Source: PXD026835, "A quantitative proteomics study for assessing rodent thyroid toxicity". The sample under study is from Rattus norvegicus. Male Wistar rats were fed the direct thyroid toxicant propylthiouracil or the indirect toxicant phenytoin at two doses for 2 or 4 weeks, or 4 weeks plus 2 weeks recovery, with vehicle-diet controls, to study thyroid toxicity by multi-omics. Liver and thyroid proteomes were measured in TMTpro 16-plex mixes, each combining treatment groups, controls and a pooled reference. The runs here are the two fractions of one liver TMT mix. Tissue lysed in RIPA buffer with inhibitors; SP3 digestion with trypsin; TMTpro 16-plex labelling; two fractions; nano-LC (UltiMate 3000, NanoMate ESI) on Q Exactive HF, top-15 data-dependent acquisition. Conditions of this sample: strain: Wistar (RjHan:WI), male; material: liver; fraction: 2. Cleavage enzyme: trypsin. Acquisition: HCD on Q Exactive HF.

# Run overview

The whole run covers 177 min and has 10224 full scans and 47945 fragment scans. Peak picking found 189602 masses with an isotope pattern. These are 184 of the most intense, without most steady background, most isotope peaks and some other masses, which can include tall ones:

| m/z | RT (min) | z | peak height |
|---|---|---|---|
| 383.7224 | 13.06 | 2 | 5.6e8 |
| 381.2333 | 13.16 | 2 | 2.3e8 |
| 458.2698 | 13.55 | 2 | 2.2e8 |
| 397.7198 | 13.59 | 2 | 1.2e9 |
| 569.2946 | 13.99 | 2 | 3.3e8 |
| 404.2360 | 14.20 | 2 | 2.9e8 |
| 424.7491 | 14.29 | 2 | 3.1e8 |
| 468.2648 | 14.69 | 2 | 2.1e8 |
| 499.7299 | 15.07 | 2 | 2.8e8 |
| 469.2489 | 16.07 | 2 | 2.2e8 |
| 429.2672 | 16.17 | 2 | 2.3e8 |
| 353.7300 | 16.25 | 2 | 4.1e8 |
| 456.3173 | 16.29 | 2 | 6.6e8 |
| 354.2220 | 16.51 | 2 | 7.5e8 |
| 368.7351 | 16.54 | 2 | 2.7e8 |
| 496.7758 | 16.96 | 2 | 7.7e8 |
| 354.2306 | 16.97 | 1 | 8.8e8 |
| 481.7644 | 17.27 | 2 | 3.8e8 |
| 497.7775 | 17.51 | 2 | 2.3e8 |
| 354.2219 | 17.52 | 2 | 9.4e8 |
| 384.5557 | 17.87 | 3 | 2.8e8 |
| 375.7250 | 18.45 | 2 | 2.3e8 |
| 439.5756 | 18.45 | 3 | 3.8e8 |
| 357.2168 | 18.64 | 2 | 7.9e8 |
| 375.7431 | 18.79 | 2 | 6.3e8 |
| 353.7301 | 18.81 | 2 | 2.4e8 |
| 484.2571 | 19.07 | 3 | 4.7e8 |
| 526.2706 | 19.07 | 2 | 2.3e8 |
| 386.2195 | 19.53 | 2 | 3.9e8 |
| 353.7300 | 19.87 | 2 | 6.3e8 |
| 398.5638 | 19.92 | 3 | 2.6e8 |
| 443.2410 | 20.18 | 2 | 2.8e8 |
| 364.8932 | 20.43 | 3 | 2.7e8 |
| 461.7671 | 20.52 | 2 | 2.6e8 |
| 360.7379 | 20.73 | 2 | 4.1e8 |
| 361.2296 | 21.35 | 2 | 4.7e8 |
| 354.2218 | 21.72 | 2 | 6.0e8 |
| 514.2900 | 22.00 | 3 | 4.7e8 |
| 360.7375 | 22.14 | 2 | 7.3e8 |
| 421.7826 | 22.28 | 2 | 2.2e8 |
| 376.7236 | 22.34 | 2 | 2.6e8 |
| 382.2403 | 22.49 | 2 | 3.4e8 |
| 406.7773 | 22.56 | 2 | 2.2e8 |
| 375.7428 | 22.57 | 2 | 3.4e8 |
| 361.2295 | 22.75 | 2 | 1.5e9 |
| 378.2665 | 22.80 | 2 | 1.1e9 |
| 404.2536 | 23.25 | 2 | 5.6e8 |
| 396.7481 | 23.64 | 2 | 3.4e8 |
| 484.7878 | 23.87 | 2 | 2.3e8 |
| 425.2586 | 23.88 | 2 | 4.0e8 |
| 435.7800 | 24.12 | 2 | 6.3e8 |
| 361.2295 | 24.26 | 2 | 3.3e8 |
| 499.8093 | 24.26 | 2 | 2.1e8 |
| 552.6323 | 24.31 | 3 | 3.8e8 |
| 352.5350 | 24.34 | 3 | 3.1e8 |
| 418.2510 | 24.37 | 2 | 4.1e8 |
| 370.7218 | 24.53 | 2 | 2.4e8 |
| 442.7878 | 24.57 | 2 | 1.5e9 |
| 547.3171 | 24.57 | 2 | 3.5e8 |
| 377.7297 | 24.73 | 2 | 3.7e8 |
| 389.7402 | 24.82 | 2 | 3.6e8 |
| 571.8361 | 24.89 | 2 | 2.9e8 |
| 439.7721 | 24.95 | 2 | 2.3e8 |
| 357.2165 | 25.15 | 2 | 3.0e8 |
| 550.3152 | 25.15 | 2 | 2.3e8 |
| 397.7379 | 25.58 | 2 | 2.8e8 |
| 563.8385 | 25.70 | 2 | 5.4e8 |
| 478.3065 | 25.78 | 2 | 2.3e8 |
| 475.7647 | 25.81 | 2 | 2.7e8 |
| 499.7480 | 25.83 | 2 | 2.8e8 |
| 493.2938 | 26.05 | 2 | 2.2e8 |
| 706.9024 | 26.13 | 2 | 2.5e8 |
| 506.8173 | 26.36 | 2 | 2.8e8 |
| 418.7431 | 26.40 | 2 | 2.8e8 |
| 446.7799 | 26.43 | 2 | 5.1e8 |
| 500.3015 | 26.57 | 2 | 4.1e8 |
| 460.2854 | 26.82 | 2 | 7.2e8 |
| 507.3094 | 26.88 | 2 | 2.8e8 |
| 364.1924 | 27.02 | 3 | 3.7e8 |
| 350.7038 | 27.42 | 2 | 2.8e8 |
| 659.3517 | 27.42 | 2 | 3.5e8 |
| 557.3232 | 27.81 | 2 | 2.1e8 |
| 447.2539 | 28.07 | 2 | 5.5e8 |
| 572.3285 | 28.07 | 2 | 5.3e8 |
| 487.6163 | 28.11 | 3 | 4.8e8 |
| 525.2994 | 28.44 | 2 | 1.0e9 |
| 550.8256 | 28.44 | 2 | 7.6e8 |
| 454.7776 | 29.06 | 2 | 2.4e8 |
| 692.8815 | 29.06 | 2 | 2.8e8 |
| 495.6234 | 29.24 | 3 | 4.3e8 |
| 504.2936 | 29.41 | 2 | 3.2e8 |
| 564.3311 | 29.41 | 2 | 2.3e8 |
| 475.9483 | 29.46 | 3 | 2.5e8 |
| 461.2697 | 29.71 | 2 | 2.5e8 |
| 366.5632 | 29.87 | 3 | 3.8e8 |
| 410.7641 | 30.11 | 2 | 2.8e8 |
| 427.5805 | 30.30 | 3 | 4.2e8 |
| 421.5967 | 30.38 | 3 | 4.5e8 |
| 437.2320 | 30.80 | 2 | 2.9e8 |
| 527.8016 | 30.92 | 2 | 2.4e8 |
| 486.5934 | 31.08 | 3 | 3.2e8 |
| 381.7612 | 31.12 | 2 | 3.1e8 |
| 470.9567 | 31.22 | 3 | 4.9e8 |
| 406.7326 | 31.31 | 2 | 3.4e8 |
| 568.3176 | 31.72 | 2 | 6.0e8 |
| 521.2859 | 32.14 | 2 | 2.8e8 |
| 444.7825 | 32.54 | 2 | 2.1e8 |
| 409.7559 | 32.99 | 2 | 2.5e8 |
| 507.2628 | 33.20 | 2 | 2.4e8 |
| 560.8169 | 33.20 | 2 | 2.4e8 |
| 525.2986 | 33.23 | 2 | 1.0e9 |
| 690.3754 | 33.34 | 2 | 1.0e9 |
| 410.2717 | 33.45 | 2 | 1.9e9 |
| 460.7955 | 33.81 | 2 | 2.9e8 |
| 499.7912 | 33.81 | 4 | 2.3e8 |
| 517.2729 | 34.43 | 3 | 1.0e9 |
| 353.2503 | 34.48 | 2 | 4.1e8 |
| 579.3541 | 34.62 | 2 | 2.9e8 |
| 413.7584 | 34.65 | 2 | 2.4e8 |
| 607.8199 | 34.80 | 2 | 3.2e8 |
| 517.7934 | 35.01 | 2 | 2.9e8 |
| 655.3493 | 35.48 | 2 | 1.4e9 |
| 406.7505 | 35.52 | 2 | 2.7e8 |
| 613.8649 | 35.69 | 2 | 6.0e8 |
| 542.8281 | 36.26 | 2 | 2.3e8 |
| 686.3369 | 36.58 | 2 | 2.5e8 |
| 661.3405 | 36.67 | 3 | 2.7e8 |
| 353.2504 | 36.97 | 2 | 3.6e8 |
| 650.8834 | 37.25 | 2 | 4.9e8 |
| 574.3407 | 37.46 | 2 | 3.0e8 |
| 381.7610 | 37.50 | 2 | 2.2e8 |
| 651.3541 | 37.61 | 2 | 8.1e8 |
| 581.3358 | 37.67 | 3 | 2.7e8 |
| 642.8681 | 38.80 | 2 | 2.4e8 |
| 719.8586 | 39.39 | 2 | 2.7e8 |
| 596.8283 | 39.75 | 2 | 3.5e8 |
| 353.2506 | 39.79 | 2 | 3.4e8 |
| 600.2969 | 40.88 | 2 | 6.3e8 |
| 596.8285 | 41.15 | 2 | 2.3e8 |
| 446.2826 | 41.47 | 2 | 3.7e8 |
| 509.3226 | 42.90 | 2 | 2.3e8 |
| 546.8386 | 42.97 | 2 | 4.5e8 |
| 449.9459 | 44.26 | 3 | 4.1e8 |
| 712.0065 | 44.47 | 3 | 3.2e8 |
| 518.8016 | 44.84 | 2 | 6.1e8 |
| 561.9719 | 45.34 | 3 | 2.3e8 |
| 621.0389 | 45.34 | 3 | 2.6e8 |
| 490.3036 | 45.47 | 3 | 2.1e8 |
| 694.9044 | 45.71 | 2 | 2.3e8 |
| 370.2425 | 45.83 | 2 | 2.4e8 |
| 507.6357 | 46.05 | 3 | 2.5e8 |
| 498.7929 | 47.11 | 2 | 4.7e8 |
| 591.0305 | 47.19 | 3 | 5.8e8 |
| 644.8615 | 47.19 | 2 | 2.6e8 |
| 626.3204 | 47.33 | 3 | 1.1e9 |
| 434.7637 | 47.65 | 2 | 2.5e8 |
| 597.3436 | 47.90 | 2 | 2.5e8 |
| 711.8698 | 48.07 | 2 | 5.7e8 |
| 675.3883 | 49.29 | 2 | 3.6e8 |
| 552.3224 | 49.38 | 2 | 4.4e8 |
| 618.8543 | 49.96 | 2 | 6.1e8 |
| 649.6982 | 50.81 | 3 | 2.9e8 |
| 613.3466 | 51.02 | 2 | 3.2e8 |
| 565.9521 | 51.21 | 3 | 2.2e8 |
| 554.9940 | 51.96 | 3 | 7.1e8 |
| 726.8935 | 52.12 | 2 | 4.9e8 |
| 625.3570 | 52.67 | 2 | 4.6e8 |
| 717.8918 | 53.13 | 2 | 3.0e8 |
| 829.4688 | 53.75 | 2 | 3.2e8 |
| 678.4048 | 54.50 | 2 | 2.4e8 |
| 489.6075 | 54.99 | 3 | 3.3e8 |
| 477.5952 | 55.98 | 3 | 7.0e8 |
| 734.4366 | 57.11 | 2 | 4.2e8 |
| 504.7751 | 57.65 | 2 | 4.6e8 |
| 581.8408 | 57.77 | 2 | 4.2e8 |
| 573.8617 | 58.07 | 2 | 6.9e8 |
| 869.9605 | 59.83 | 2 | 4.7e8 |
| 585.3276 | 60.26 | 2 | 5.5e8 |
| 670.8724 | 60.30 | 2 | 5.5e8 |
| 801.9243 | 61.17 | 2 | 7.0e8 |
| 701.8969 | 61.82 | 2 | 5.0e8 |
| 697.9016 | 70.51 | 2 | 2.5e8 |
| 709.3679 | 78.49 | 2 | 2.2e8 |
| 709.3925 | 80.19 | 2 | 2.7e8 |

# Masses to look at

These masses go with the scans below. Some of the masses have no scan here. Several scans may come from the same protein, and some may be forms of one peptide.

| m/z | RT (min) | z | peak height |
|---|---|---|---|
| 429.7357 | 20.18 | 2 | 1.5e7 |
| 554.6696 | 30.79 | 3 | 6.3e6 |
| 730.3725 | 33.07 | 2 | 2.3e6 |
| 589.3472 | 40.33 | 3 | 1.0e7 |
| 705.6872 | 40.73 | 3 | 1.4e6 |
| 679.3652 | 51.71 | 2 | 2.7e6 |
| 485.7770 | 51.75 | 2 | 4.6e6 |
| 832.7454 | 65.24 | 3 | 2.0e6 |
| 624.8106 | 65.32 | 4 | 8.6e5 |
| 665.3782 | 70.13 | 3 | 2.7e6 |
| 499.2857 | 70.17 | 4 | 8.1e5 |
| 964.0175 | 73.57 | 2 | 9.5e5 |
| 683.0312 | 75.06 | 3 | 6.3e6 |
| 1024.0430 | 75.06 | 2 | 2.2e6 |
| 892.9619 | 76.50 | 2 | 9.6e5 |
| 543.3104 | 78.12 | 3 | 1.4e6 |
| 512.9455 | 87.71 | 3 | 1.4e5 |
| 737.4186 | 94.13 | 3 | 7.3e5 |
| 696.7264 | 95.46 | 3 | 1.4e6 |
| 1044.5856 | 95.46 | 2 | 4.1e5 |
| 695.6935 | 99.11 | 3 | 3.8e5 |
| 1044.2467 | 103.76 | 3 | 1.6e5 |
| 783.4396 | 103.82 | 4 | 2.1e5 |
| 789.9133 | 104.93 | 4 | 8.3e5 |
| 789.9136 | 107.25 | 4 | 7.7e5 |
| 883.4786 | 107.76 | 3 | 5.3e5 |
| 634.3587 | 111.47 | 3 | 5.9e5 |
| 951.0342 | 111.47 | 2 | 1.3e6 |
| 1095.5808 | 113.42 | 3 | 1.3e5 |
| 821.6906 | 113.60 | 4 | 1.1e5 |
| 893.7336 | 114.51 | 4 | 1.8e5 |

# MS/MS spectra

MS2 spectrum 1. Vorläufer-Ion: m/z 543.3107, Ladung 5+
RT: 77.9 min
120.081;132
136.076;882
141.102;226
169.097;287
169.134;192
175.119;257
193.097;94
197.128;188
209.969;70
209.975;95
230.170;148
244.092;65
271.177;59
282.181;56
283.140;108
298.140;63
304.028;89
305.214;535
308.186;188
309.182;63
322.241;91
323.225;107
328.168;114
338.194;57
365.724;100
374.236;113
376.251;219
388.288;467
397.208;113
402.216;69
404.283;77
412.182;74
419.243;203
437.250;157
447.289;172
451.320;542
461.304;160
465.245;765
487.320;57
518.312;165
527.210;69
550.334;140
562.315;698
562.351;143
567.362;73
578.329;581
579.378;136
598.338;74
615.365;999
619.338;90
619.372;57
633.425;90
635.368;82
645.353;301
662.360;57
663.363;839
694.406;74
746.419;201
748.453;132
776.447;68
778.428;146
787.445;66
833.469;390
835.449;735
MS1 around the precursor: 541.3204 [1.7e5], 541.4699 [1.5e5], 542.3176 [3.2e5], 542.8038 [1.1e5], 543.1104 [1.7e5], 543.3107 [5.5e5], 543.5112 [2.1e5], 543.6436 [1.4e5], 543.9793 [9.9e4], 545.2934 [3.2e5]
Peptide: (+304.21)-C(+57.02)IPALDSLK(+304.21)PANEDQK(+304.21) as its M+1 isotope 90%
From: 60 kDa heat shock protein, mitochondrial (Hspd1, P63039)
Fragment ions: 451.320 y1 +K(+304.21) | 579.378 y2 +Q | 694.406 y3 +D | 465.245 b1 +(+304.21)-C(+57.02) | 578.329 b2 +I | 746.419 b4 +PA | 562.351 y2-17 | 437.250 a1 | 550.334 a2 | 305.214 whole tag

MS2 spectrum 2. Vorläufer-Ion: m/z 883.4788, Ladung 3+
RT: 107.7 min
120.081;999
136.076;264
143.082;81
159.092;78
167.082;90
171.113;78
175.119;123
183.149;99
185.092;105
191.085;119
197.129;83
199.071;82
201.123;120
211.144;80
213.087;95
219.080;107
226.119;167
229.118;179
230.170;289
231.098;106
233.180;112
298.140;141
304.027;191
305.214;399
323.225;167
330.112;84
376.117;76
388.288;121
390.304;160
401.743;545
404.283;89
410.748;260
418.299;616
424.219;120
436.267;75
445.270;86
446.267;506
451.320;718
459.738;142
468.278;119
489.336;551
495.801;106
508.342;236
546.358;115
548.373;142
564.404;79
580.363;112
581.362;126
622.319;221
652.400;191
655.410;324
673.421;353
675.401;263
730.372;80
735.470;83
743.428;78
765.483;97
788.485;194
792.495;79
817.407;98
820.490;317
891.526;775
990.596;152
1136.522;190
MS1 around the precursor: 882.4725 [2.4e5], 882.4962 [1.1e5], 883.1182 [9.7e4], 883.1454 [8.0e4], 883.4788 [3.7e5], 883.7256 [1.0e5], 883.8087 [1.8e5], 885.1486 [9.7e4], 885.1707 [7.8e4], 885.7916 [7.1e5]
Peptide: (+304.21)-IQEITEQLDITTSEYEK(+304.21) 70% or none of these 30%
From: 60 kDa heat shock protein, mitochondrial (Hspd1, P63039), if the peptide is right
Fragment ions: 451.320 y1 +K(+304.21) | 580.363 y2 +E | 743.428 y3 +Y | 418.299 b1 +(+304.21)-I | 546.358 b2 +Q | 675.401 b3 +E | 788.485 b4 +I | 390.304 a1 | 136.076 imm. Y | 305.214 whole tag

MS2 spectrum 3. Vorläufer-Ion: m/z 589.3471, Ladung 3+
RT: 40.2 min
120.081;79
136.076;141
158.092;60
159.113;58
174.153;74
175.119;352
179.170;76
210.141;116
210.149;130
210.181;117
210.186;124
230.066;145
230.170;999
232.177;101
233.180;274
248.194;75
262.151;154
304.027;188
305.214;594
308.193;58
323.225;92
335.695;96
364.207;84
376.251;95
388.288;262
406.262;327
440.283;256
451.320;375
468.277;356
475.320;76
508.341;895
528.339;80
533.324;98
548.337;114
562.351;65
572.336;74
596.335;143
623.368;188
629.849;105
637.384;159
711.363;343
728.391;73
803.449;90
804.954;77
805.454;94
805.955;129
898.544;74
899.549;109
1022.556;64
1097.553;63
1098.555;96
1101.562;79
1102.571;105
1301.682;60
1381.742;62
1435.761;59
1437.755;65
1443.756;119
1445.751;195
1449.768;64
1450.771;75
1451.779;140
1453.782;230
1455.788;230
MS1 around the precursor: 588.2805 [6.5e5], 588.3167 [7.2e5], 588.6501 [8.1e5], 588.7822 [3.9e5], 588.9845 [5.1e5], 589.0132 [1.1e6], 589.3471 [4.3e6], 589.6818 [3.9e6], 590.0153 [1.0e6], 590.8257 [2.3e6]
Peptide: (+304.21)-YQDK(+304.21)DGK(+304.21) 99%
From: Aldo-keto reductase family 7 member A3 (Akr7a3, P38918)
Fragment ions: 451.320 y1 +K(+304.21) | 508.341 y2 +G | 623.368 y3 +D | 528.339 y4^2 +K(+304.21) | 468.277 b1 +(+304.21)-Y | 596.335 b2 +Q | 711.363 b3 +D | 572.336 b4^2 +K(+304.21) | 629.849 b5^2 +D | 440.283 a1 | 136.076 imm. Y | 305.214 whole tag

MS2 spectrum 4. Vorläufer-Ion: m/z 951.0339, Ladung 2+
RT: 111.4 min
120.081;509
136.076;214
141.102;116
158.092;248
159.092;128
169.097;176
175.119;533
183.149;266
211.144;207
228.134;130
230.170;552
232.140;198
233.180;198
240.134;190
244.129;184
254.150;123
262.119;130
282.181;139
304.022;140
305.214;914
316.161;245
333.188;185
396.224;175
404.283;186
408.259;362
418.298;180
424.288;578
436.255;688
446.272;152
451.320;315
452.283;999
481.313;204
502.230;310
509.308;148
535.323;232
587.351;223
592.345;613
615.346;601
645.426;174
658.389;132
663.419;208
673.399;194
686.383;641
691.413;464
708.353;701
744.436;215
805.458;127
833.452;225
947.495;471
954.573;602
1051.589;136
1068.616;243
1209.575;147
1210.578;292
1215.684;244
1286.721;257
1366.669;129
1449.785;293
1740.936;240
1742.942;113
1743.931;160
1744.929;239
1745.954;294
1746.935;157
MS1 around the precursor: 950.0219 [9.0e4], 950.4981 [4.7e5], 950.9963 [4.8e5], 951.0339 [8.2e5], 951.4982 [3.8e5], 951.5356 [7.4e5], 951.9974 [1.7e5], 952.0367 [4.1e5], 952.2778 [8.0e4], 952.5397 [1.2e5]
Peptide: (+304.21)-FYAFNPLAGGLLTGR 99%
From: Aldo-keto reductase family 7 member A3 (Akr7a3, P38918)
Fragment ions: 175.119 y1 +R | 232.140 y2 +G | 333.188 y3 +T | 446.272 y4 +L | 673.399 y7 +GGL | 744.436 y8 +A | 954.573 y10 +PL | 1068.616 y11 +N | 1215.684 y12 +F | 1286.721 y13 +A | 1449.785 y14 +Y | 452.283 b1 +(+304.21)-F | 615.346 b2 +Y | 686.383 b3 +A | 833.452 b4 +F | 947.495 b5 +N | 158.092 y1-17 | 316.161 y3-17 | 1051.589 y11-17 | 424.288 a1 | 587.351 a2 | 658.389 a3 | 805.458 a4 | 183.149 PL-28 internal | 211.144 PL internal | 228.134 GGL internal | 262.119 FN internal | 282.181 PLA internal | 396.224 NPLA internal | 509.308 PLAGGL internal | 120.081 imm. F | 136.076 imm. Y | 305.214 whole tag

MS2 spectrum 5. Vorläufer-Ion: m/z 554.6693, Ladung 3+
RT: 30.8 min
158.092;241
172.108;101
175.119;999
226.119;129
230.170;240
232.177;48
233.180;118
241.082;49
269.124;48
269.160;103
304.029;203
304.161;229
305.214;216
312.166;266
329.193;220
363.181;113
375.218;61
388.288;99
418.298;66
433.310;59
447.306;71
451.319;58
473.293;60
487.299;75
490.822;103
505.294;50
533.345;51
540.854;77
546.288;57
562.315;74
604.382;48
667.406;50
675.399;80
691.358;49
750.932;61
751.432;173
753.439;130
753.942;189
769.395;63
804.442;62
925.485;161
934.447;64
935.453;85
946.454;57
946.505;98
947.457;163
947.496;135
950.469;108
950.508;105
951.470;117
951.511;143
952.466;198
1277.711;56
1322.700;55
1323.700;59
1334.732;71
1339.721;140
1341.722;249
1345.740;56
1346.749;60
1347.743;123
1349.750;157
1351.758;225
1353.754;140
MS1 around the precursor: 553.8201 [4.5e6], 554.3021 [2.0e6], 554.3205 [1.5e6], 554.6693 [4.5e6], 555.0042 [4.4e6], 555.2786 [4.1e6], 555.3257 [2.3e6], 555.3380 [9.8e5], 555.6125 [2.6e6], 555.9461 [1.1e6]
Peptide: (+304.21)-K(+304.21)GVSQPQPGR 98%
From: Transgelin-2 (Tagln2, Q5XFX0)
Fragment ions: 175.119 y1 +R | 329.193 y3 +PG | 769.395 y7 | 925.485 y9 +GV | 447.306 b3^2 +(+304.21)-K(+304.21)GV | 490.822 b4^2 +S | 667.406 b7^2 +QPQ | 158.092 y1-17 | 312.166 y3-17 | 305.214 whole tag

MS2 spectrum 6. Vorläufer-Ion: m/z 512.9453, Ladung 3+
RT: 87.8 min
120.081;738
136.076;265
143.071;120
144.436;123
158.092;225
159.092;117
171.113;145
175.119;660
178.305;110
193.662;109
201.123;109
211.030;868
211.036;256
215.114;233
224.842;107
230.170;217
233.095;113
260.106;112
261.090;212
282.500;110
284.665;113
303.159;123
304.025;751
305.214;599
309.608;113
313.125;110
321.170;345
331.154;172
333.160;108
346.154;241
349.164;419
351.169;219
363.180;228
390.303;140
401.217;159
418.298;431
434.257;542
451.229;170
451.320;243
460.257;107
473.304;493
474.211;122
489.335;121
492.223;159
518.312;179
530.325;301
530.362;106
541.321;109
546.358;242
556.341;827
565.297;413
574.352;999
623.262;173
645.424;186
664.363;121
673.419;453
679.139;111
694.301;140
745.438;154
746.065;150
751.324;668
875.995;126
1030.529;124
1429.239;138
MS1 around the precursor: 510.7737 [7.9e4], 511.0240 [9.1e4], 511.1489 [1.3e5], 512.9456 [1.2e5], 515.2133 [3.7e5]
Peptide: (+304.21)-PATVLGAMEMGR 99%
From: Aldo-keto reductase family 7 member A3 (Akr7a3, P38918)
Fragment ions: 175.119 y1 +R | 363.180 y3 +MG | 492.223 y4 +E | 623.262 y5 +M | 694.301 y6 +A | 751.324 y7 +G | 473.304 b2 +(+304.21)-PA | 574.352 b3 +T | 673.419 b4 +V | 158.092 y1-17 | 215.114 y2-17 | 346.154 y3-17 | 474.211 y4-18 | 556.341 b3-18 | 546.358 a3 | 645.424 a4 | 260.106 GAM internal | 305.214 whole tag

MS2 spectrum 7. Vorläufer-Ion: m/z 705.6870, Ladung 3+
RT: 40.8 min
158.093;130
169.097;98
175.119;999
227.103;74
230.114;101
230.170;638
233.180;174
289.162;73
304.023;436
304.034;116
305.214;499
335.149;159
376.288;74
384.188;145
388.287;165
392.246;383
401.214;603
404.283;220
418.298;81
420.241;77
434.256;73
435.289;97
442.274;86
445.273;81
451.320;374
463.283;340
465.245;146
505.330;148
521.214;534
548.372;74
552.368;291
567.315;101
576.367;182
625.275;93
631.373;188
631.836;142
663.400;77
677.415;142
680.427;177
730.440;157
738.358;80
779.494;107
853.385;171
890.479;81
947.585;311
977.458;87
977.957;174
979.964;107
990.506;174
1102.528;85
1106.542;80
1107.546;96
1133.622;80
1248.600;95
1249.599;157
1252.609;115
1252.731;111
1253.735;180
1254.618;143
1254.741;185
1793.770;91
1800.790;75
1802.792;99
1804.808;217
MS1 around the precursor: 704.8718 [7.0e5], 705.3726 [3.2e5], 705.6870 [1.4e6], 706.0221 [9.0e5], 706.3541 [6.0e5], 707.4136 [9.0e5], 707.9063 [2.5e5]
Peptide: (+304.21)-C(+57.02)C(+57.02)LDEGK(+304.21)NEPER 99%
From: Aldehyde oxidase 3 (Aox3, Q5QE80)
Fragment ions: 175.119 y1 +R | 401.214 y3 +PE | 1133.622 y7 | 567.315 y7^2 | 631.836 y8^2 +E | 465.245 b1 +(+304.21)-C(+57.02) | 625.275 b2 +C(+57.02) | 738.358 b3 +L | 853.385 b4 +D | 158.093 y1-17 | 384.188 y3-17 | 305.214 whole tag

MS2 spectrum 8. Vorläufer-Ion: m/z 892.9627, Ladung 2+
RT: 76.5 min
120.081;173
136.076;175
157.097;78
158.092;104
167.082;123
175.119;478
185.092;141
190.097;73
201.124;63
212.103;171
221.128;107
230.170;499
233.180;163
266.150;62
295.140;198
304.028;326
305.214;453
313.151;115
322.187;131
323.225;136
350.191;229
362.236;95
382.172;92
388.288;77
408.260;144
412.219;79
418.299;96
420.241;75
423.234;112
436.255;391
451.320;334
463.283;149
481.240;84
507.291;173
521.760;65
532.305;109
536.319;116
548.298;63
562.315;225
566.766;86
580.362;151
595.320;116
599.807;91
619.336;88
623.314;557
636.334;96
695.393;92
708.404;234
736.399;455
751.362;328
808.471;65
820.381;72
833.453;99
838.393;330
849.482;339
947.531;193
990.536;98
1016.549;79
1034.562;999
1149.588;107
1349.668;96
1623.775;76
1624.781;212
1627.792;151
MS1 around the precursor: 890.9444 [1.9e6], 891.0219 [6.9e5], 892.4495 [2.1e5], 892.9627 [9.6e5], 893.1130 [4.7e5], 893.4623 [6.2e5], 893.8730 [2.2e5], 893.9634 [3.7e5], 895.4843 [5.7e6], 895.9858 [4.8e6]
Peptide: (+304.21)-MAEDSPNTVLTFR 99%
From: Aldehyde oxidase 3 (Aox3, Q5QE80)
Fragment ions: 175.119 y1 +R | 322.187 y2 +F | 423.234 y3 +T | 536.319 y4 +L | 947.531 y8 | 1034.562 y9 +S | 1149.588 y10 +D | 1349.668 y12 +AE | 436.255 b1 +(+304.21)-M | 507.291 b2 +A | 636.334 b3 +E | 751.362 b4 +D | 838.393 b5 +S | 158.092 y1-17 | 833.453 y7-17 | 1016.549 y9-18 | 820.381 b5-18 | 408.260 a1 | 295.140 PNT-18 internal | 313.151 PNT internal | 412.219 PNTV internal | 120.081 imm. F | 305.214 whole tag

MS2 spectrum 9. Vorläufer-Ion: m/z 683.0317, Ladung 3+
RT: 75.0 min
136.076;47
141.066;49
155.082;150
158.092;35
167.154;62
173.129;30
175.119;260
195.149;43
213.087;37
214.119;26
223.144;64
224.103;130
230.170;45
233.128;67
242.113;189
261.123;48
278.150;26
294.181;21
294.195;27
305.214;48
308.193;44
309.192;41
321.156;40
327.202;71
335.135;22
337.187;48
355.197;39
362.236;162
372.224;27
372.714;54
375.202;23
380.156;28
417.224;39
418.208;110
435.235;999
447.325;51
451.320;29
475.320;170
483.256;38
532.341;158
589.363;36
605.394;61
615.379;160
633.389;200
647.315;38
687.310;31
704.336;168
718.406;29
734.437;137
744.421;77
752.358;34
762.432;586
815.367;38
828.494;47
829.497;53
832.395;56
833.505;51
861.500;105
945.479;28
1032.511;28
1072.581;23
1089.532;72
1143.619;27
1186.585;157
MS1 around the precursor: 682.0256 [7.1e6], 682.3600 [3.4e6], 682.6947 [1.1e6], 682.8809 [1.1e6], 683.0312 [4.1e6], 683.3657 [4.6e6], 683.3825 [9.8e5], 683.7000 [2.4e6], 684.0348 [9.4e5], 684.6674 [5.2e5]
Peptide: (+304.21)-GLGTEVPGSLQGPDPYR 99%
From: Transmembrane protein 205 (Tmem205, A6JNV8)
Fragment ions: 175.119 y1 +R | 435.235 y3 +PY | 647.315 y5 +PD | 704.336 y6 +G | 832.395 y7 +Q | 945.479 y8 +L | 1032.511 y9 +S | 1089.532 y10 +G | 1186.585 y11 +P | 362.236 b1 +(+304.21)-G | 475.320 b2 +L | 532.341 b3 +G | 633.389 b4 +T | 762.432 b5 +E | 861.500 b6 +V | 158.092 y1-17 | 321.156 y2-17 | 417.224 y3-18 | 418.208 y3-17 | 687.310 y6-17 | 815.367 y7-17 | 615.379 b4-18 | 744.421 b5-18 | 447.325 a2 | 605.394 a4 | 734.437 a5 | 833.505 a6 | 155.082 PG internal | 213.087 PD internal | 224.103 PGS-18 internal | 233.128 PY-28 internal | 242.113 PGS internal | 261.123 PY internal | 355.197 PGSL internal | 483.256 PGSLQ internal | 136.076 imm. Y | 305.214 whole tag

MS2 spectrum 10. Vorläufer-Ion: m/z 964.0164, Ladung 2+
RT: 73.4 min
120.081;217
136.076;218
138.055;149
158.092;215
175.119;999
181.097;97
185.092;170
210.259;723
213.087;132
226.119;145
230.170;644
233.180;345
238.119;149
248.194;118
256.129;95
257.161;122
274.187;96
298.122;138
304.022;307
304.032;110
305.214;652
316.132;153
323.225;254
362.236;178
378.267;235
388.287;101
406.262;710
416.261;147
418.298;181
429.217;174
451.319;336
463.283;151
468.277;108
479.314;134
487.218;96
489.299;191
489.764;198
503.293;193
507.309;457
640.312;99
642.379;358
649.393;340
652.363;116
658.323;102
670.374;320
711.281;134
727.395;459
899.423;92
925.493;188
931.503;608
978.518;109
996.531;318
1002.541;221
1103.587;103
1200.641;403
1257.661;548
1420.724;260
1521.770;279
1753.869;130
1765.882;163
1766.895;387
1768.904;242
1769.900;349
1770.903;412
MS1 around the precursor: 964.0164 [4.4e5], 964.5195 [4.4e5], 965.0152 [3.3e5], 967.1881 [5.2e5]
Peptide: (+304.21)-TTYGPTAPSMISAAVR 99%
From: Aldo-keto reductase family 7 member A3 (Akr7a3, P38918)
Fragment ions: 175.119 y1 +R | 274.187 y2 +V | 416.261 y4 +AA | 503.293 y5 +S | 931.503 y9 | 1002.541 y10 +A | 1103.587 y11 +T | 1200.641 y12 +P | 1257.661 y13 +G | 1420.724 y14 +Y | 1521.770 y15 +T | 406.262 b1 +(+304.21)-T | 507.309 b2 +T | 670.374 b3 +Y | 727.395 b4 +G | 925.493 b6 +PT | 996.531 b7 +A | 158.092 y1-17 | 257.161 y2-17 | 489.299 b2-18 | 652.363 b3-18 | 978.518 b7-18 | 378.267 a1 | 479.314 a2 | 642.379 a3 | 185.092 PS internal | 238.119 GPT-18 internal | 256.129 GPT internal | 298.122 PSM-18 internal | 316.132 PSM internal | 429.217 PSMI internal | 136.076 imm. Y | 305.214 whole tag

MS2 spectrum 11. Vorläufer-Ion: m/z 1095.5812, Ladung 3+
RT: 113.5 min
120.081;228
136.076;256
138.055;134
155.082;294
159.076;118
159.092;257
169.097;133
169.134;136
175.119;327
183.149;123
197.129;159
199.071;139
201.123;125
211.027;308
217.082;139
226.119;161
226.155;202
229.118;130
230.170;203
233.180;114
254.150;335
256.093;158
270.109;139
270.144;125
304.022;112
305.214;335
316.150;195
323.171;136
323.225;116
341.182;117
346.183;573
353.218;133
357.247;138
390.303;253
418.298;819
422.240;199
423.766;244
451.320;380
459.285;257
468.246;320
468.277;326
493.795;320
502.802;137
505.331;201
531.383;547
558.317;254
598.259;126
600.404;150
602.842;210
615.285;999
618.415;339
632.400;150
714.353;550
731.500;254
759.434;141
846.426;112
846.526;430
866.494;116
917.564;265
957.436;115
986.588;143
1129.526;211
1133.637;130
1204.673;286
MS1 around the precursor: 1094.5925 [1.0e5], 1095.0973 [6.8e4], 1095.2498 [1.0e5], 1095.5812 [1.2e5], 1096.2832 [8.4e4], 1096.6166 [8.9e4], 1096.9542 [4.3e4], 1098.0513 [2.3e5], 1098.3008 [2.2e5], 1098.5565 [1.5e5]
Peptide: (+304.21)-IISLDASEALASPGVVDVITAQDVPGDNGR as its M+1 isotope 90%
From: Aldehyde oxidase 3 (Aox3, Q5QE80)
Fragment ions: 175.119 y1 +R | 346.183 y3 +NG | 615.285 y6 +PGD | 714.353 y7 +V | 957.436 y9 +QD | 1129.526 y11 +TA | 418.298 b1 +(+304.21)-I | 531.383 b2 +I | 618.415 b3 +S | 731.500 b4 +L | 846.526 b5 +D | 917.564 b6 +A | 1133.637 b8 +SE | 1204.673 b9 +A | 598.259 y6-17 | 600.404 b3-18 | 986.588 b7-18 | 390.303 a1 | 155.082 PG internal | 159.076 AS internal | 169.134 VP-28 internal | 197.129 VP internal | 199.071 SE-18 internal | 201.123 IS internal | 217.082 SE internal | 229.118 LD internal | 254.150 PGV internal | 270.109 PGD internal | 316.150 SLD internal | 341.182 SPGV internal | 353.218 PGVV internal | 468.246 PGVVD internal | 305.214 whole tag

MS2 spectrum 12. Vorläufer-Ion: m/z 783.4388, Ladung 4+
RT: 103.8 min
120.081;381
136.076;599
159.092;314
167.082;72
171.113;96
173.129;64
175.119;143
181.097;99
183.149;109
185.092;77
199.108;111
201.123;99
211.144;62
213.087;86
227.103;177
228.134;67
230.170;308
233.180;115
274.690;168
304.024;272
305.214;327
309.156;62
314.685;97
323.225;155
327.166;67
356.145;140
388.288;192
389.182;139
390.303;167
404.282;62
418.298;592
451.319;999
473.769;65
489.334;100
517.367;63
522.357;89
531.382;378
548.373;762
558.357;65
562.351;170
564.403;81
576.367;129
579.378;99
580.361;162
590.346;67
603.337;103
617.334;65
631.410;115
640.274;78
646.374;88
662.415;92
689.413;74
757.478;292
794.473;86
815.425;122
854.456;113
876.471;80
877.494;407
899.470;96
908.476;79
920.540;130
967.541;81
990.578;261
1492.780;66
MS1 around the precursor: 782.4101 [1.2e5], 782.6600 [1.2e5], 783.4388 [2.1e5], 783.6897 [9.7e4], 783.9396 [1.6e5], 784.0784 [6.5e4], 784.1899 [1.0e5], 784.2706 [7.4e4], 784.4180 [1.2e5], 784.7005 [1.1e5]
Peptide: (+304.21)-IASVSDIPEEFHVSLLTPTQNPK(+304.21) 99%
From: Aldehyde oxidase 3 (Aox3, Q5QE80)
Fragment ions: 451.319 y1 +K(+304.21) | 548.373 y2 +P | 274.690 y2^2 | 662.415 y3 +N | 418.298 b1 +(+304.21)-I | 489.334 b2 +A | 576.367 b3 +S | 877.494 b6 +VSD | 990.578 b7 +I | 1492.780 b11 | 815.425 b12^2 +H | 908.476 b14^2 +VS | 558.357 b3-18 | 899.470 b14-18^2 | 390.303 a1 | 171.113 TP-28 internal | 173.129 SL-28 internal | 181.097 TP-18 internal | 183.149 IP-28 internal | 199.108 TP internal | 201.123 SL internal | 211.144 IP internal | 227.103 PE internal | 309.156 PTQ-18 internal | 327.166 PTQ internal | 356.145 PEE internal | 640.274 PEEFH internal | 120.081 imm. F | 305.214 whole tag

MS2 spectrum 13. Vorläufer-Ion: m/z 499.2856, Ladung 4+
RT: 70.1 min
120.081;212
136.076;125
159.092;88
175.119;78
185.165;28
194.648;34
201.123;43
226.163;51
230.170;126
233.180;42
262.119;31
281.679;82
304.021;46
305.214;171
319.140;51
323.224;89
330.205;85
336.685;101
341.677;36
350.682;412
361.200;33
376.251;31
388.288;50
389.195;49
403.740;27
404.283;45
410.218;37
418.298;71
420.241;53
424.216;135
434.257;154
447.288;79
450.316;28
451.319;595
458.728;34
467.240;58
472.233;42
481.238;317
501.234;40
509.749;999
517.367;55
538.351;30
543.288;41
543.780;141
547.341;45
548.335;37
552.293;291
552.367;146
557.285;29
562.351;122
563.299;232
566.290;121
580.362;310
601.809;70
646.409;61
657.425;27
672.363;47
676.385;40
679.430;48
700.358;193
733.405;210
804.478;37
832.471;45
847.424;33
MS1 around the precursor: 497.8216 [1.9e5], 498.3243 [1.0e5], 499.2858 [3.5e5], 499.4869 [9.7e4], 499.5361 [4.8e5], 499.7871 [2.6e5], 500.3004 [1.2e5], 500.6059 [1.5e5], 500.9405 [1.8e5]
Peptide: (+304.21)-EEHFNGIALVEK(+304.21) 99%
From: Aldo-keto reductase family 7 member A3 (Akr7a3, P38918)
Fragment ions: 451.319 y1 +K(+304.21) | 226.163 y1^2 | 580.362 y2 +E | 679.430 y3 +V | 434.257 b1 +(+304.21)-E | 563.299 b2 +E | 700.358 b3 +H | 350.682 b3^2 | 847.424 b4 +F | 424.216 b4^2 | 481.238 b5^2 +N | 509.749 b6^2 +G | 566.290 b7^2 +I | 601.809 b8^2 +A | 562.351 y2-18 | 281.679 y2-18^2 | 341.677 b3-18^2 | 472.233 b5-18^2 | 501.234 b6-17^2 | 557.285 b7-18^2 | 672.363 a3 | 262.119 FN internal | 319.140 FNG internal | 120.081 imm. F | 305.214 whole tag

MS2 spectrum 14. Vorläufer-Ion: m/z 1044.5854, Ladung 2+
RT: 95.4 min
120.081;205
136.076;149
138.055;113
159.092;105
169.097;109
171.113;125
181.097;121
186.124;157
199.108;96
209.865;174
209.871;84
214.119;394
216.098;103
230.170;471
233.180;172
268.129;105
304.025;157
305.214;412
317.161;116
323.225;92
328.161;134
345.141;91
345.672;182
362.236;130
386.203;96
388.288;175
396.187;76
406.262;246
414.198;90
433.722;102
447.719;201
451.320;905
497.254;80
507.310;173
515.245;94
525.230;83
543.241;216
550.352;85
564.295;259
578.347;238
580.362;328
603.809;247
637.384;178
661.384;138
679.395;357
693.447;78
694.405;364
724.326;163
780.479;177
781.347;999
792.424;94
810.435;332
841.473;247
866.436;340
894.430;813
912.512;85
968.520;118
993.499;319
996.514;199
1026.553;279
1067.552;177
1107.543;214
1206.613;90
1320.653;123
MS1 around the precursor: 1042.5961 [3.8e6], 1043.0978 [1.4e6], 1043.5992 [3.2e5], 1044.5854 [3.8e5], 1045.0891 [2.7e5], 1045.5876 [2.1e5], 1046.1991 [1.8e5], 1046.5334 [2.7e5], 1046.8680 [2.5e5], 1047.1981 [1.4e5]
Peptide: (+304.21)-TTATMWALQSIEK(+304.21) 99%
From: Transmembrane protein 205 (Tmem205, A6JNV8)
Fragment ions: 451.320 y1 +K(+304.21) | 580.362 y2 +E | 693.447 y3 +I | 780.479 y4 +S | 406.262 b1 +(+304.21)-T | 507.310 b2 +T | 578.347 b3 +A | 679.395 b4 +T | 810.435 b5 +M | 996.514 b6 +W | 1067.552 b7 +A | 661.384 b4-18 | 792.424 b5-18 | 550.352 a3 | 968.520 a6 | 159.092 imm. W | 305.214 whole tag

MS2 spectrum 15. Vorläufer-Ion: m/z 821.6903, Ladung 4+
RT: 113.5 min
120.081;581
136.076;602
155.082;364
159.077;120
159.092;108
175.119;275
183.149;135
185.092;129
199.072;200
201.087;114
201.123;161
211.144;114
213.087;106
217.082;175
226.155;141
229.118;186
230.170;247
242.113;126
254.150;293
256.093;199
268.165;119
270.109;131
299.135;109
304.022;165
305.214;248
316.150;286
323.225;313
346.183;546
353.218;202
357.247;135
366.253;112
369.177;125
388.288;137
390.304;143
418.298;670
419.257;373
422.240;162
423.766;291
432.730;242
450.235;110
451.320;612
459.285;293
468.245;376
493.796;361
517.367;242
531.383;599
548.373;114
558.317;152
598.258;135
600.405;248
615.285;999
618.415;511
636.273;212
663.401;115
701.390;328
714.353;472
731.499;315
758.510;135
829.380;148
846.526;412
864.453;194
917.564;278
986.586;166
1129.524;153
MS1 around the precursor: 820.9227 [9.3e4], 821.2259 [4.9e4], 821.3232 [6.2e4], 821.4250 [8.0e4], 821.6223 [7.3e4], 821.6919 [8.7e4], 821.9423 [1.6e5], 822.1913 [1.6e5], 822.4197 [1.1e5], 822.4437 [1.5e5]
Peptide: (+304.21)-IISLDASEALASPGVVDVITAQDVPGDNGR 90%
From: Aldehyde oxidase 3 (Aox3, Q5QE80)
Fragment ions: 175.119 y1 +R | 346.183 y3 +NG | 615.285 y6 +PGD | 714.353 y7 +V | 829.380 y8 +D | 1129.524 y11 +TAQ | 418.298 b1 +(+304.21)-I | 531.383 b2 +I | 618.415 b3 +S | 731.499 b4 +L | 846.526 b5 +D | 917.564 b6 +A | 598.258 y6-17 | 600.405 b3-18 | 986.586 b7-18 | 390.304 a1 | 242.113 SPG internal | 254.150 PGV internal | 270.109 PGD internal | 316.150 SLD internal | 353.218 PGVV internal | 369.177 DVPG internal | 468.245 PGVVD internal | 305.214 whole tag

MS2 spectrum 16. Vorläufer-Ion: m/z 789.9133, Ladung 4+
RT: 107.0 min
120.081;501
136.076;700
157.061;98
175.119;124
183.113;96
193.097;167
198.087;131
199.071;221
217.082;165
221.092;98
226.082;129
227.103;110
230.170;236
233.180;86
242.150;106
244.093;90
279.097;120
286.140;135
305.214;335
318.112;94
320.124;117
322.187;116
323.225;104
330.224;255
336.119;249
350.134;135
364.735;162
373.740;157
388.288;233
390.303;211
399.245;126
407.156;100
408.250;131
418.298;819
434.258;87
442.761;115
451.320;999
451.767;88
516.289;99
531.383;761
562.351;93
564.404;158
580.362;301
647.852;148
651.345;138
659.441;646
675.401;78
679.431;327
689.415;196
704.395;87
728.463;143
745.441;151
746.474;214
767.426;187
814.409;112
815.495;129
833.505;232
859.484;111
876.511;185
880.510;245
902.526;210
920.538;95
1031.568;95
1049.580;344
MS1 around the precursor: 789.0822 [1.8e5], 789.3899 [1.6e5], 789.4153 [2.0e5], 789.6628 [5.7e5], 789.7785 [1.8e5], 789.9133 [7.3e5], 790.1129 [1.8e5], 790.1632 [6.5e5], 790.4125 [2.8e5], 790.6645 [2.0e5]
Peptide: (+304.21)-ILQSSSEVGYDAMLGDFVNM(+15.99)VEK(+304.21) 65% or (+304.21)-ILQSSSEVGYDAM(+15.99)LGDFVNMVEK(+304.21) 25%
From: 60 kDa heat shock protein, mitochondrial (Hspd1, P63039)
Fragment ions (top candidate): 451.320 y1 +K(+304.21) | 580.362 y2 +E | 679.431 y3 +V | 651.345 y8^2 | 418.298 b1 +(+304.21)-I | 531.383 b2 +L | 659.441 b3 +Q | 746.474 b4 +S | 833.505 b5 +S | 920.538 b6 +S | 1049.580 b7 +E | 562.351 y2-18 | 876.511 y5-64 | 728.463 b4-18 | 815.495 b5-18 | 902.526 b6-18 | 1031.568 b7-18 | 390.303 a1 | 193.097 GY-28 internal | 199.071 SE-18 internal | 217.082 SE internal | 221.092 GY internal | 242.150 LQ internal | 279.097 YD internal | 286.140 EVG internal | 318.112 DAM internal | 320.124 GDF internal | 336.119 GYD internal | 350.134 YDA internal | 407.156 GYDA internal | 120.081 imm. F | 136.076 imm. Y | 305.214 whole tag

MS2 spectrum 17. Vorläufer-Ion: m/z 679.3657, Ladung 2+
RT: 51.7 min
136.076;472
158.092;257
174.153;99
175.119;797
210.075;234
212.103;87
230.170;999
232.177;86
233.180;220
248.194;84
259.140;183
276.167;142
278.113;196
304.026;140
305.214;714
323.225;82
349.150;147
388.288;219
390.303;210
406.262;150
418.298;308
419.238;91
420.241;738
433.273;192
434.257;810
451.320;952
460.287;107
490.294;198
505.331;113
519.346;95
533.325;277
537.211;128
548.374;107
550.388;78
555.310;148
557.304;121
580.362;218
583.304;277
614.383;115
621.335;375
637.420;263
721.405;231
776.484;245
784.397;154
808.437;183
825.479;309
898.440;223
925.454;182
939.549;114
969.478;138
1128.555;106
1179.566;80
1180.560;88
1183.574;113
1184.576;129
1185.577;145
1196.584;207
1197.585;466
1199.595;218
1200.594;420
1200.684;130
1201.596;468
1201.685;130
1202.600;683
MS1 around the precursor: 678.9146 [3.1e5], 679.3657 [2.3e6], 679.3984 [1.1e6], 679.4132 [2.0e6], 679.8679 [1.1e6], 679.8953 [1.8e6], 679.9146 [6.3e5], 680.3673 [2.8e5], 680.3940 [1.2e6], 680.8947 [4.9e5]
Peptide: (+304.21)-QGMYNAITR 99%
From: Aldo-keto reductase family 7 member A3 (Akr7a3, P38918)
Fragment ions: 175.119 y1 +R | 276.167 y2 +T | 460.287 y4 +AI | 925.454 y8 | 433.273 b1 +(+304.21)-Q | 490.294 b2 +G | 621.335 b3 +M | 784.397 b4 +Y | 898.440 b5 +N | 969.478 b6 +A | 158.092 y1-17 | 259.140 y2-17 | 557.304 y5-17 | 349.150 YNA internal | 136.076 imm. Y | 305.214 whole tag

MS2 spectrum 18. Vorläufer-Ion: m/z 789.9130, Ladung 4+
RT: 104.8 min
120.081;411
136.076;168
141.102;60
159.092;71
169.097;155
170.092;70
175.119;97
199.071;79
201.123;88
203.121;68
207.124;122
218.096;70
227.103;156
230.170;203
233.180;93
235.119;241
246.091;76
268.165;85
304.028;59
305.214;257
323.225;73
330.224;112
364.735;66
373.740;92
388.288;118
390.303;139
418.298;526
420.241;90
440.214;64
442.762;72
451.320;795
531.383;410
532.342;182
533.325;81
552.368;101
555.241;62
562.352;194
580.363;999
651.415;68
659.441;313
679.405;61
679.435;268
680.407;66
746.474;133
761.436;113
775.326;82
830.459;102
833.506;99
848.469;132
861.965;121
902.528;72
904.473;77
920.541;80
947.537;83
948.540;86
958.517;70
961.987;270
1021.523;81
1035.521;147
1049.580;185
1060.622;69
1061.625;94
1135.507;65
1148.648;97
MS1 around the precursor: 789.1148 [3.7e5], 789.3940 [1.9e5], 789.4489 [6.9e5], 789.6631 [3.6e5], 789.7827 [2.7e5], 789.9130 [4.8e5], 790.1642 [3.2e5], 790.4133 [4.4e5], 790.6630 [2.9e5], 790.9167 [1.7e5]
Peptide: (+304.21)-ILQSSSEVGYDAMLGDFVNM(+15.99)VEK(+304.21) 60% or (+304.21)-ILQSSSEVGYDAM(+15.99)LGDFVNMVEK(+304.21) 30%
From: 60 kDa heat shock protein, mitochondrial (Hspd1, P63039)
Fragment ions (top candidate): 451.320 y1 +K(+304.21) | 580.363 y2 +E | 679.435 y3 +V | 418.298 b1 +(+304.21)-I | 531.383 b2 +L | 659.441 b3 +Q | 746.474 b4 +S | 833.506 b5 +S | 920.541 b6 +S | 1049.580 b7 +E | 1148.648 b8 +V | 562.352 y2-18 | 902.528 b6-18 | 390.303 a1 | 120.081 imm. F | 136.076 imm. Y | 305.214 whole tag
Probably co-isolated: (+304.21)-DLLDSVLPHLYNETK(+304.21), charge 3, m/z 789.11; its peaks: 533.325 b2 | 552.368 y2 | 761.436 b4 | 848.469 b5 | 947.537 b6 | 958.517 y5 | 1060.622 b7

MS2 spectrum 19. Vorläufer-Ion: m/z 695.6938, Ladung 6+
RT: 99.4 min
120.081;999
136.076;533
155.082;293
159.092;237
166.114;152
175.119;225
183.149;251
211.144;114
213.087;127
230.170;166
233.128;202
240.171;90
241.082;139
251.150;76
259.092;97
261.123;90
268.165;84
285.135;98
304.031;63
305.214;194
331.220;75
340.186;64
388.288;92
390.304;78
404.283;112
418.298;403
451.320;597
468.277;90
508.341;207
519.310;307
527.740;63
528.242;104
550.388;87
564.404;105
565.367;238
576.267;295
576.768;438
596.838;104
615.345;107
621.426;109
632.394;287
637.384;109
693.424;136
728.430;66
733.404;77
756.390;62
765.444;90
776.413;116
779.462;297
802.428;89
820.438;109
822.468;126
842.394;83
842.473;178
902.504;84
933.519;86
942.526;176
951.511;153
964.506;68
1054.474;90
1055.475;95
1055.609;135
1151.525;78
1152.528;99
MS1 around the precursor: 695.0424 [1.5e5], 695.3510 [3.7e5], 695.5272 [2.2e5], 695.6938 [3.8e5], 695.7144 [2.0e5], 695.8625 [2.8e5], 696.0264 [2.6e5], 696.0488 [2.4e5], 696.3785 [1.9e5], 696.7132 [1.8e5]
Peptide: (+304.21)-VDLFYLHFPDHGTPIEETLQAC(+57.02)HQLHQEGK(+304.21) as its M+1 isotope 90%
From: Aldo-keto reductase family 7 member A3 (Akr7a3, P38918)
Fragment ions: 451.320 y1 +K(+304.21) | 508.341 y2 +G | 637.384 y3 +E | 765.444 y4 +Q | 902.504 y5 +H | 756.390 y10^2 | 404.283 b1 +(+304.21)-V | 519.310 b2 +D | 632.394 b3 +L | 779.462 b4 +F | 942.526 b5 +Y | 1055.609 b6 +L | 596.838 b7^2 +H | 776.413 b10^2 +FPD | 340.186 PIE internal | 120.081 imm. F | 136.076 imm. Y | 305.214 whole tag

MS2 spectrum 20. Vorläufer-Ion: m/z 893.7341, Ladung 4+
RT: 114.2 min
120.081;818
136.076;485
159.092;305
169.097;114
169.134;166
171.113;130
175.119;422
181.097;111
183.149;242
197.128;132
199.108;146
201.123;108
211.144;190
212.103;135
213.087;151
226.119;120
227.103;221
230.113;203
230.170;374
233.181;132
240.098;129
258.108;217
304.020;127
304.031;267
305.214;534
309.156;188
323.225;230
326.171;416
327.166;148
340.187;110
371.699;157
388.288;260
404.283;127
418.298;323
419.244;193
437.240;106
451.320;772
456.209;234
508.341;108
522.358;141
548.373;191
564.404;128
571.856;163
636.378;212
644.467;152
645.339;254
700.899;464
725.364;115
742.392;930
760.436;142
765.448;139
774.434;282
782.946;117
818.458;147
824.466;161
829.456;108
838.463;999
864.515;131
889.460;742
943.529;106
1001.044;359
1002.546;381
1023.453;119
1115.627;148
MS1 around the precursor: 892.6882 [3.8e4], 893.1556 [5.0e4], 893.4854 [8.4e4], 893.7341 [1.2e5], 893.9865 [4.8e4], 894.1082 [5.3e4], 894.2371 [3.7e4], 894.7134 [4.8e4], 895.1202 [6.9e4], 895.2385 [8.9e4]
Peptide: (+304.21)-LYEK(+304.21)EEFQPLDPTQELIFPPELMR as its M+1 isotope 99%
From: Aldehyde oxidase 3 (Aox3, Q5QE80)
Fragment ions: 175.119 y1 +R | 419.244 y3 +LM | 645.339 y5 +PE | 742.392 y6 +P | 371.699 y6^2 | 889.460 y7 +F | 1002.546 y8 +I | 1115.627 y9 +L | 418.298 b1 +(+304.21)-L | 571.856 b4^2 +YEK(+304.21) | 636.378 b5^2 +E | 700.899 b6^2 +E | 774.434 b7^2 +F | 838.463 b8^2 +Q | 943.529 b10^2 +PL | 1001.044 b11^2 +D | 725.364 y6-17 | 829.456 b8-18^2 | 171.113 PT-28 internal | 181.097 PT-18 internal | 183.149 PL-28 internal | 199.108 PT internal | 211.144 PL internal | 212.103 TQ-18 internal | 213.087 DP internal | 226.119 QP internal | 227.103 PE internal | 230.113 TQ internal | 240.098 QE-18 internal | 258.108 QE internal | 309.156 PTQ-18 internal | 326.171 PLD internal | 327.166 PTQ internal | 340.187 PEL internal | 437.240 PPEL internal | 456.209 PTQE internal | 120.081 imm. F | 136.076 imm. Y | 305.214 whole tag

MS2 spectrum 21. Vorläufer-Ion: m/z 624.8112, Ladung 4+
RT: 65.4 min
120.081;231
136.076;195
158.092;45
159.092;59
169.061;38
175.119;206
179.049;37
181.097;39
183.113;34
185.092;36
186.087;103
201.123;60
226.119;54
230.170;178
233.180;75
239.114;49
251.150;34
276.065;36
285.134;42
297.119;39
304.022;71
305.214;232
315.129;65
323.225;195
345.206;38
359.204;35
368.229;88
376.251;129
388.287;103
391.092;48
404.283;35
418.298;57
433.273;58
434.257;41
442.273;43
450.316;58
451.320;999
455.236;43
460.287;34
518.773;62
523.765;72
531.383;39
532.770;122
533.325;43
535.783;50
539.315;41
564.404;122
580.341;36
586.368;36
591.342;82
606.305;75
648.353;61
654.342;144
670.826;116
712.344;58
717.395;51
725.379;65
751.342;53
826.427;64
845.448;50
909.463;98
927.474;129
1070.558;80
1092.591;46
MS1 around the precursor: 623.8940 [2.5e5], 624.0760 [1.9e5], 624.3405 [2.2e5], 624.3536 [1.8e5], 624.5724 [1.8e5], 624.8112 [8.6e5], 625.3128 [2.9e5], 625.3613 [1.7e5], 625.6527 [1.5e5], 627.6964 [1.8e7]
Peptide: (+304.21)-AYDATTHFETTC(+57.02)DDIK(+304.21) 99%
From: Rab GDP dissociation inhibitor beta (Gdi2, P50399)
Fragment ions: 451.320 y1 +K(+304.21) | 564.404 y2 +I | 376.251 b1 +(+304.21)-A | 539.315 b2 +Y | 654.342 b3 +D | 725.379 b4 +A | 826.427 b5 +T | 927.474 b6 +T | 532.770 b7^2 +H | 606.305 b8^2 +F | 670.826 b9^2 +E | 909.463 b6-18 | 523.765 b7-18^2 | 712.344 b10-18^2 | 239.114 TH internal | 276.065 C(+57.02)D internal | 285.134 HF internal | 391.092 C(+57.02)DD internal | 120.081 imm. F | 136.076 imm. Y | 305.214 whole tag

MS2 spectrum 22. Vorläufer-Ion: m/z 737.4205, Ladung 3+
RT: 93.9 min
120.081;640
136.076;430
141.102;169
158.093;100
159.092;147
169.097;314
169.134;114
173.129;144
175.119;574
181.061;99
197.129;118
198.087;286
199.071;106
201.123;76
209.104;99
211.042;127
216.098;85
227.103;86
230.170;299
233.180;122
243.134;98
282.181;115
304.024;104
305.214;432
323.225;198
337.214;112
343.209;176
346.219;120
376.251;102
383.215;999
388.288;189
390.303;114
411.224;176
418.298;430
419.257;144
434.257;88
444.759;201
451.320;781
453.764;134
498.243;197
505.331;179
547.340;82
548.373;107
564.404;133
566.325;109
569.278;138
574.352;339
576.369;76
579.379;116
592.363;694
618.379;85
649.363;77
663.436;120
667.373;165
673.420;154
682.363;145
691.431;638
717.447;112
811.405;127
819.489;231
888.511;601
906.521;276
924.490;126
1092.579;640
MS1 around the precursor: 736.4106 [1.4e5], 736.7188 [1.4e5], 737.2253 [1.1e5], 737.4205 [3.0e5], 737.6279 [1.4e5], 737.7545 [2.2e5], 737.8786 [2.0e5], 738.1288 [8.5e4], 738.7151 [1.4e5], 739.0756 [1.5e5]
Peptide: (+304.21)-ISSVQSIVPALEIAN(+0.98)AHR 99%
From: 60 kDa heat shock protein, mitochondrial (Hspd1, P63039)
Fragment ions: 175.119 y1 +R | 383.215 y3 +AH | 498.243 y4 +N(+0.98) | 569.278 y5 +A | 682.363 y6 +I | 811.405 y7 +E | 924.490 y8 +L | 1092.579 y10 +PA | 418.298 b1 +(+304.21)-I | 505.331 b2 +S | 592.363 b3 +S | 691.431 b4 +V | 819.489 b5 +Q | 906.521 b6 +S | 158.093 y1-17 | 574.352 b3-18 | 673.420 b4-18 | 888.511 b6-18 | 390.303 a1 | 663.436 a4 | 141.102 PA-28 internal | 169.097 PA internal | 169.134 VP-28 internal | 173.129 SI-28 internal | 197.129 VP internal | 198.087 QS-18 internal | 201.123 SI internal | 209.104 AH internal | 216.098 QS internal | 243.134 LE internal | 282.181 PAL internal | 411.224 PALE internal | 305.214 whole tag

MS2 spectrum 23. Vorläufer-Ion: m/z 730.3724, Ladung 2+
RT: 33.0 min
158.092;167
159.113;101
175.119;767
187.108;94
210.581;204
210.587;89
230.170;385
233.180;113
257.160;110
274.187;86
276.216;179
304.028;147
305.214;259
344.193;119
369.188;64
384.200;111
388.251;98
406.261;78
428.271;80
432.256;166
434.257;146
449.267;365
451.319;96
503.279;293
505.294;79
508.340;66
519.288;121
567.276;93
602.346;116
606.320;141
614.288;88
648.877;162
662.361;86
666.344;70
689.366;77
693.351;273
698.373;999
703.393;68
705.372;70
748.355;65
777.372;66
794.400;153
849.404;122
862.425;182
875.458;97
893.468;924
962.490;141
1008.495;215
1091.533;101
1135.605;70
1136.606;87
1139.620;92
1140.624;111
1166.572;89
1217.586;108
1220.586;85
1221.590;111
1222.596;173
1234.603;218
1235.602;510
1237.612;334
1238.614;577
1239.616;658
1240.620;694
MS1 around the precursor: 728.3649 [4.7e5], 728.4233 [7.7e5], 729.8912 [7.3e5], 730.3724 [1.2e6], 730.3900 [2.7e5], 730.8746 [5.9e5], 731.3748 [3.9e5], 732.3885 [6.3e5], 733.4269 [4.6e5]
Peptide: (+304.21)-M(+15.99)DVTSSSASVR 99%
From: Aldo-keto reductase family 7 member A3 (Akr7a3, P38918)
Fragment ions: 175.119 y1 +R | 274.187 y2 +V | 432.256 y4 +AS | 519.288 y5 +S | 606.320 y6 +S | 693.351 y7 +S | 794.400 y8 +T | 893.468 y9 +V | 1008.495 y10 +D | 567.276 b2 +(+304.21)-M(+15.99)D | 666.344 b3 +V | 158.092 y1-17 | 257.160 y2-17 | 344.193 y3-17 | 777.372 y8-17 | 875.458 y9-18 | 503.279 b2-64 | 602.346 b3-64 | 703.393 b4-64 | 698.373 prec-64^2 | 305.214 whole tag

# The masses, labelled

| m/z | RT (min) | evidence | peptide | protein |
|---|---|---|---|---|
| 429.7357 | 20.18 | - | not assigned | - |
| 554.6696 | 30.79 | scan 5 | (+304.21)-K(+304.21)GVSQPQPGR | Tagln2 |
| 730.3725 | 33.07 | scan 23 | (+304.21)-M(+15.99)DVTSSSASVR | Akr7a3 |
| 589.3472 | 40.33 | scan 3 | (+304.21)-YQDK(+304.21)DGK(+304.21) | Akr7a3 |
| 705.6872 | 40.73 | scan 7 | (+304.21)-C(+57.02)C(+57.02)LDEGK(+304.21)NEPER | Aox3 |
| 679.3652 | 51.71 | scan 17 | (+304.21)-QGMYNAITR | Akr7a3 |
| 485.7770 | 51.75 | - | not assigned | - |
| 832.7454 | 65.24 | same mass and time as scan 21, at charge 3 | (+304.21)-AYDATTHFETTC(+57.02)DDIK(+304.21) | Gdi2 |
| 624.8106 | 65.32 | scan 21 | (+304.21)-AYDATTHFETTC(+57.02)DDIK(+304.21) | Gdi2 |
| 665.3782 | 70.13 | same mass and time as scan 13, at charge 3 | (+304.21)-EEHFNGIALVEK(+304.21) | Akr7a3 |
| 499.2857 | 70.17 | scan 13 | (+304.21)-EEHFNGIALVEK(+304.21) | Akr7a3 |
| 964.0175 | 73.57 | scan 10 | (+304.21)-TTYGPTAPSMISAAVR | Akr7a3 |
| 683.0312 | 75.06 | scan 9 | (+304.21)-GLGTEVPGSLQGPDPYR | Tmem205 |
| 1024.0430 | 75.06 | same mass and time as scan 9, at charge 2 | (+304.21)-GLGTEVPGSLQGPDPYR | Tmem205 |
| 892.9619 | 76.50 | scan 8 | (+304.21)-MAEDSPNTVLTFR | Aox3 |
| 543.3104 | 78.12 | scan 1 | (+304.21)-C(+57.02)IPALDSLK(+304.21)PANEDQK(+304.21) as its M+1 isotope | Hspd1 |
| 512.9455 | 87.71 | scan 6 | (+304.21)-PATVLGAMEMGR | Akr7a3 |
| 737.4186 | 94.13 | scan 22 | (+304.21)-ISSVQSIVPALEIAN(+0.98)AHR | Hspd1 |
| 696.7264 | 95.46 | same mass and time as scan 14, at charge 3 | (+304.21)-TTATMWALQSIEK(+304.21) | Tmem205 |
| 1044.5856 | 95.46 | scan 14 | (+304.21)-TTATMWALQSIEK(+304.21) | Tmem205 |
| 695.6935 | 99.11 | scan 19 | (+304.21)-VDLFYLHFPDHGTPIEETLQAC(+57.02)HQLHQEGK(+304.21) as its M+1 isotope | Akr7a3 |
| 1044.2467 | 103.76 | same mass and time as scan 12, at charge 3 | (+304.21)-IASVSDIPEEFHVSLLTPTQNPK(+304.21) | Aox3 |
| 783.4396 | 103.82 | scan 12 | (+304.21)-IASVSDIPEEFHVSLLTPTQNPK(+304.21) | Aox3 |
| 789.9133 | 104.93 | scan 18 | (+304.21)-ILQSSSEVGYDAMLGDFVNM(+15.99)VEK(+304.21) (site uncertain) | Hspd1 |
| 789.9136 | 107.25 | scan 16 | (+304.21)-ILQSSSEVGYDAMLGDFVNM(+15.99)VEK(+304.21) (site uncertain) | Hspd1 |
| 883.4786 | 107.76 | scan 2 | (+304.21)-IQEITEQLDITTSEYEK(+304.21) (uncertain) | Hspd1, if the peptide is right |
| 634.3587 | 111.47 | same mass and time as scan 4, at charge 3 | (+304.21)-FYAFNPLAGGLLTGR | Akr7a3 |
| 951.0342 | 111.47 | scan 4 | (+304.21)-FYAFNPLAGGLLTGR | Akr7a3 |
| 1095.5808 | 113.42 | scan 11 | (+304.21)-IISLDASEALASPGVVDVITAQDVPGDNGR as its M+1 isotope | Aox3 |
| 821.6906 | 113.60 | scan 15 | (+304.21)-IISLDASEALASPGVVDVITAQDVPGDNGR | Aox3 |
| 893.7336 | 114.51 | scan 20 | (+304.21)-LYEK(+304.21)EEFQPLDPTQELIFPPELMR as its M+1 isotope | Aox3 |

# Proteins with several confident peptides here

- Scans 1, 16, 18 and 22: 3 peptides of 60 kDa heat shock protein, mitochondrial (Hspd1, P63039). These scans cover residues 251-268, 447-462 and 494-516 of its 573 residues. Scan 2 may belong here too.
- Scans 3, 4, 6, 10, 13, 17, 19 and 23: 8 peptides of Aldo-keto reductase family 7 member A3 (Akr7a3, P38918). These scans cover residues 6-17, 19-29, 103-132, 165-173, 190-204, 207-213, 235-246 and 250-265 of its 327 residues.
- Scans 7, 8, 11, 12, 15 and 20: 5 peptides of Aldehyde oxidase 3 (Aox3, Q5QE80). These scans cover residues 182-193, 201-237, 623-652 and 1233-1255 of its 1334 residues.
- Scans 9 and 14: 2 peptides of Transmembrane protein 205 (Tmem205, A6JNV8). These scans cover residues 110-122 and 125-141 of its 189 residues.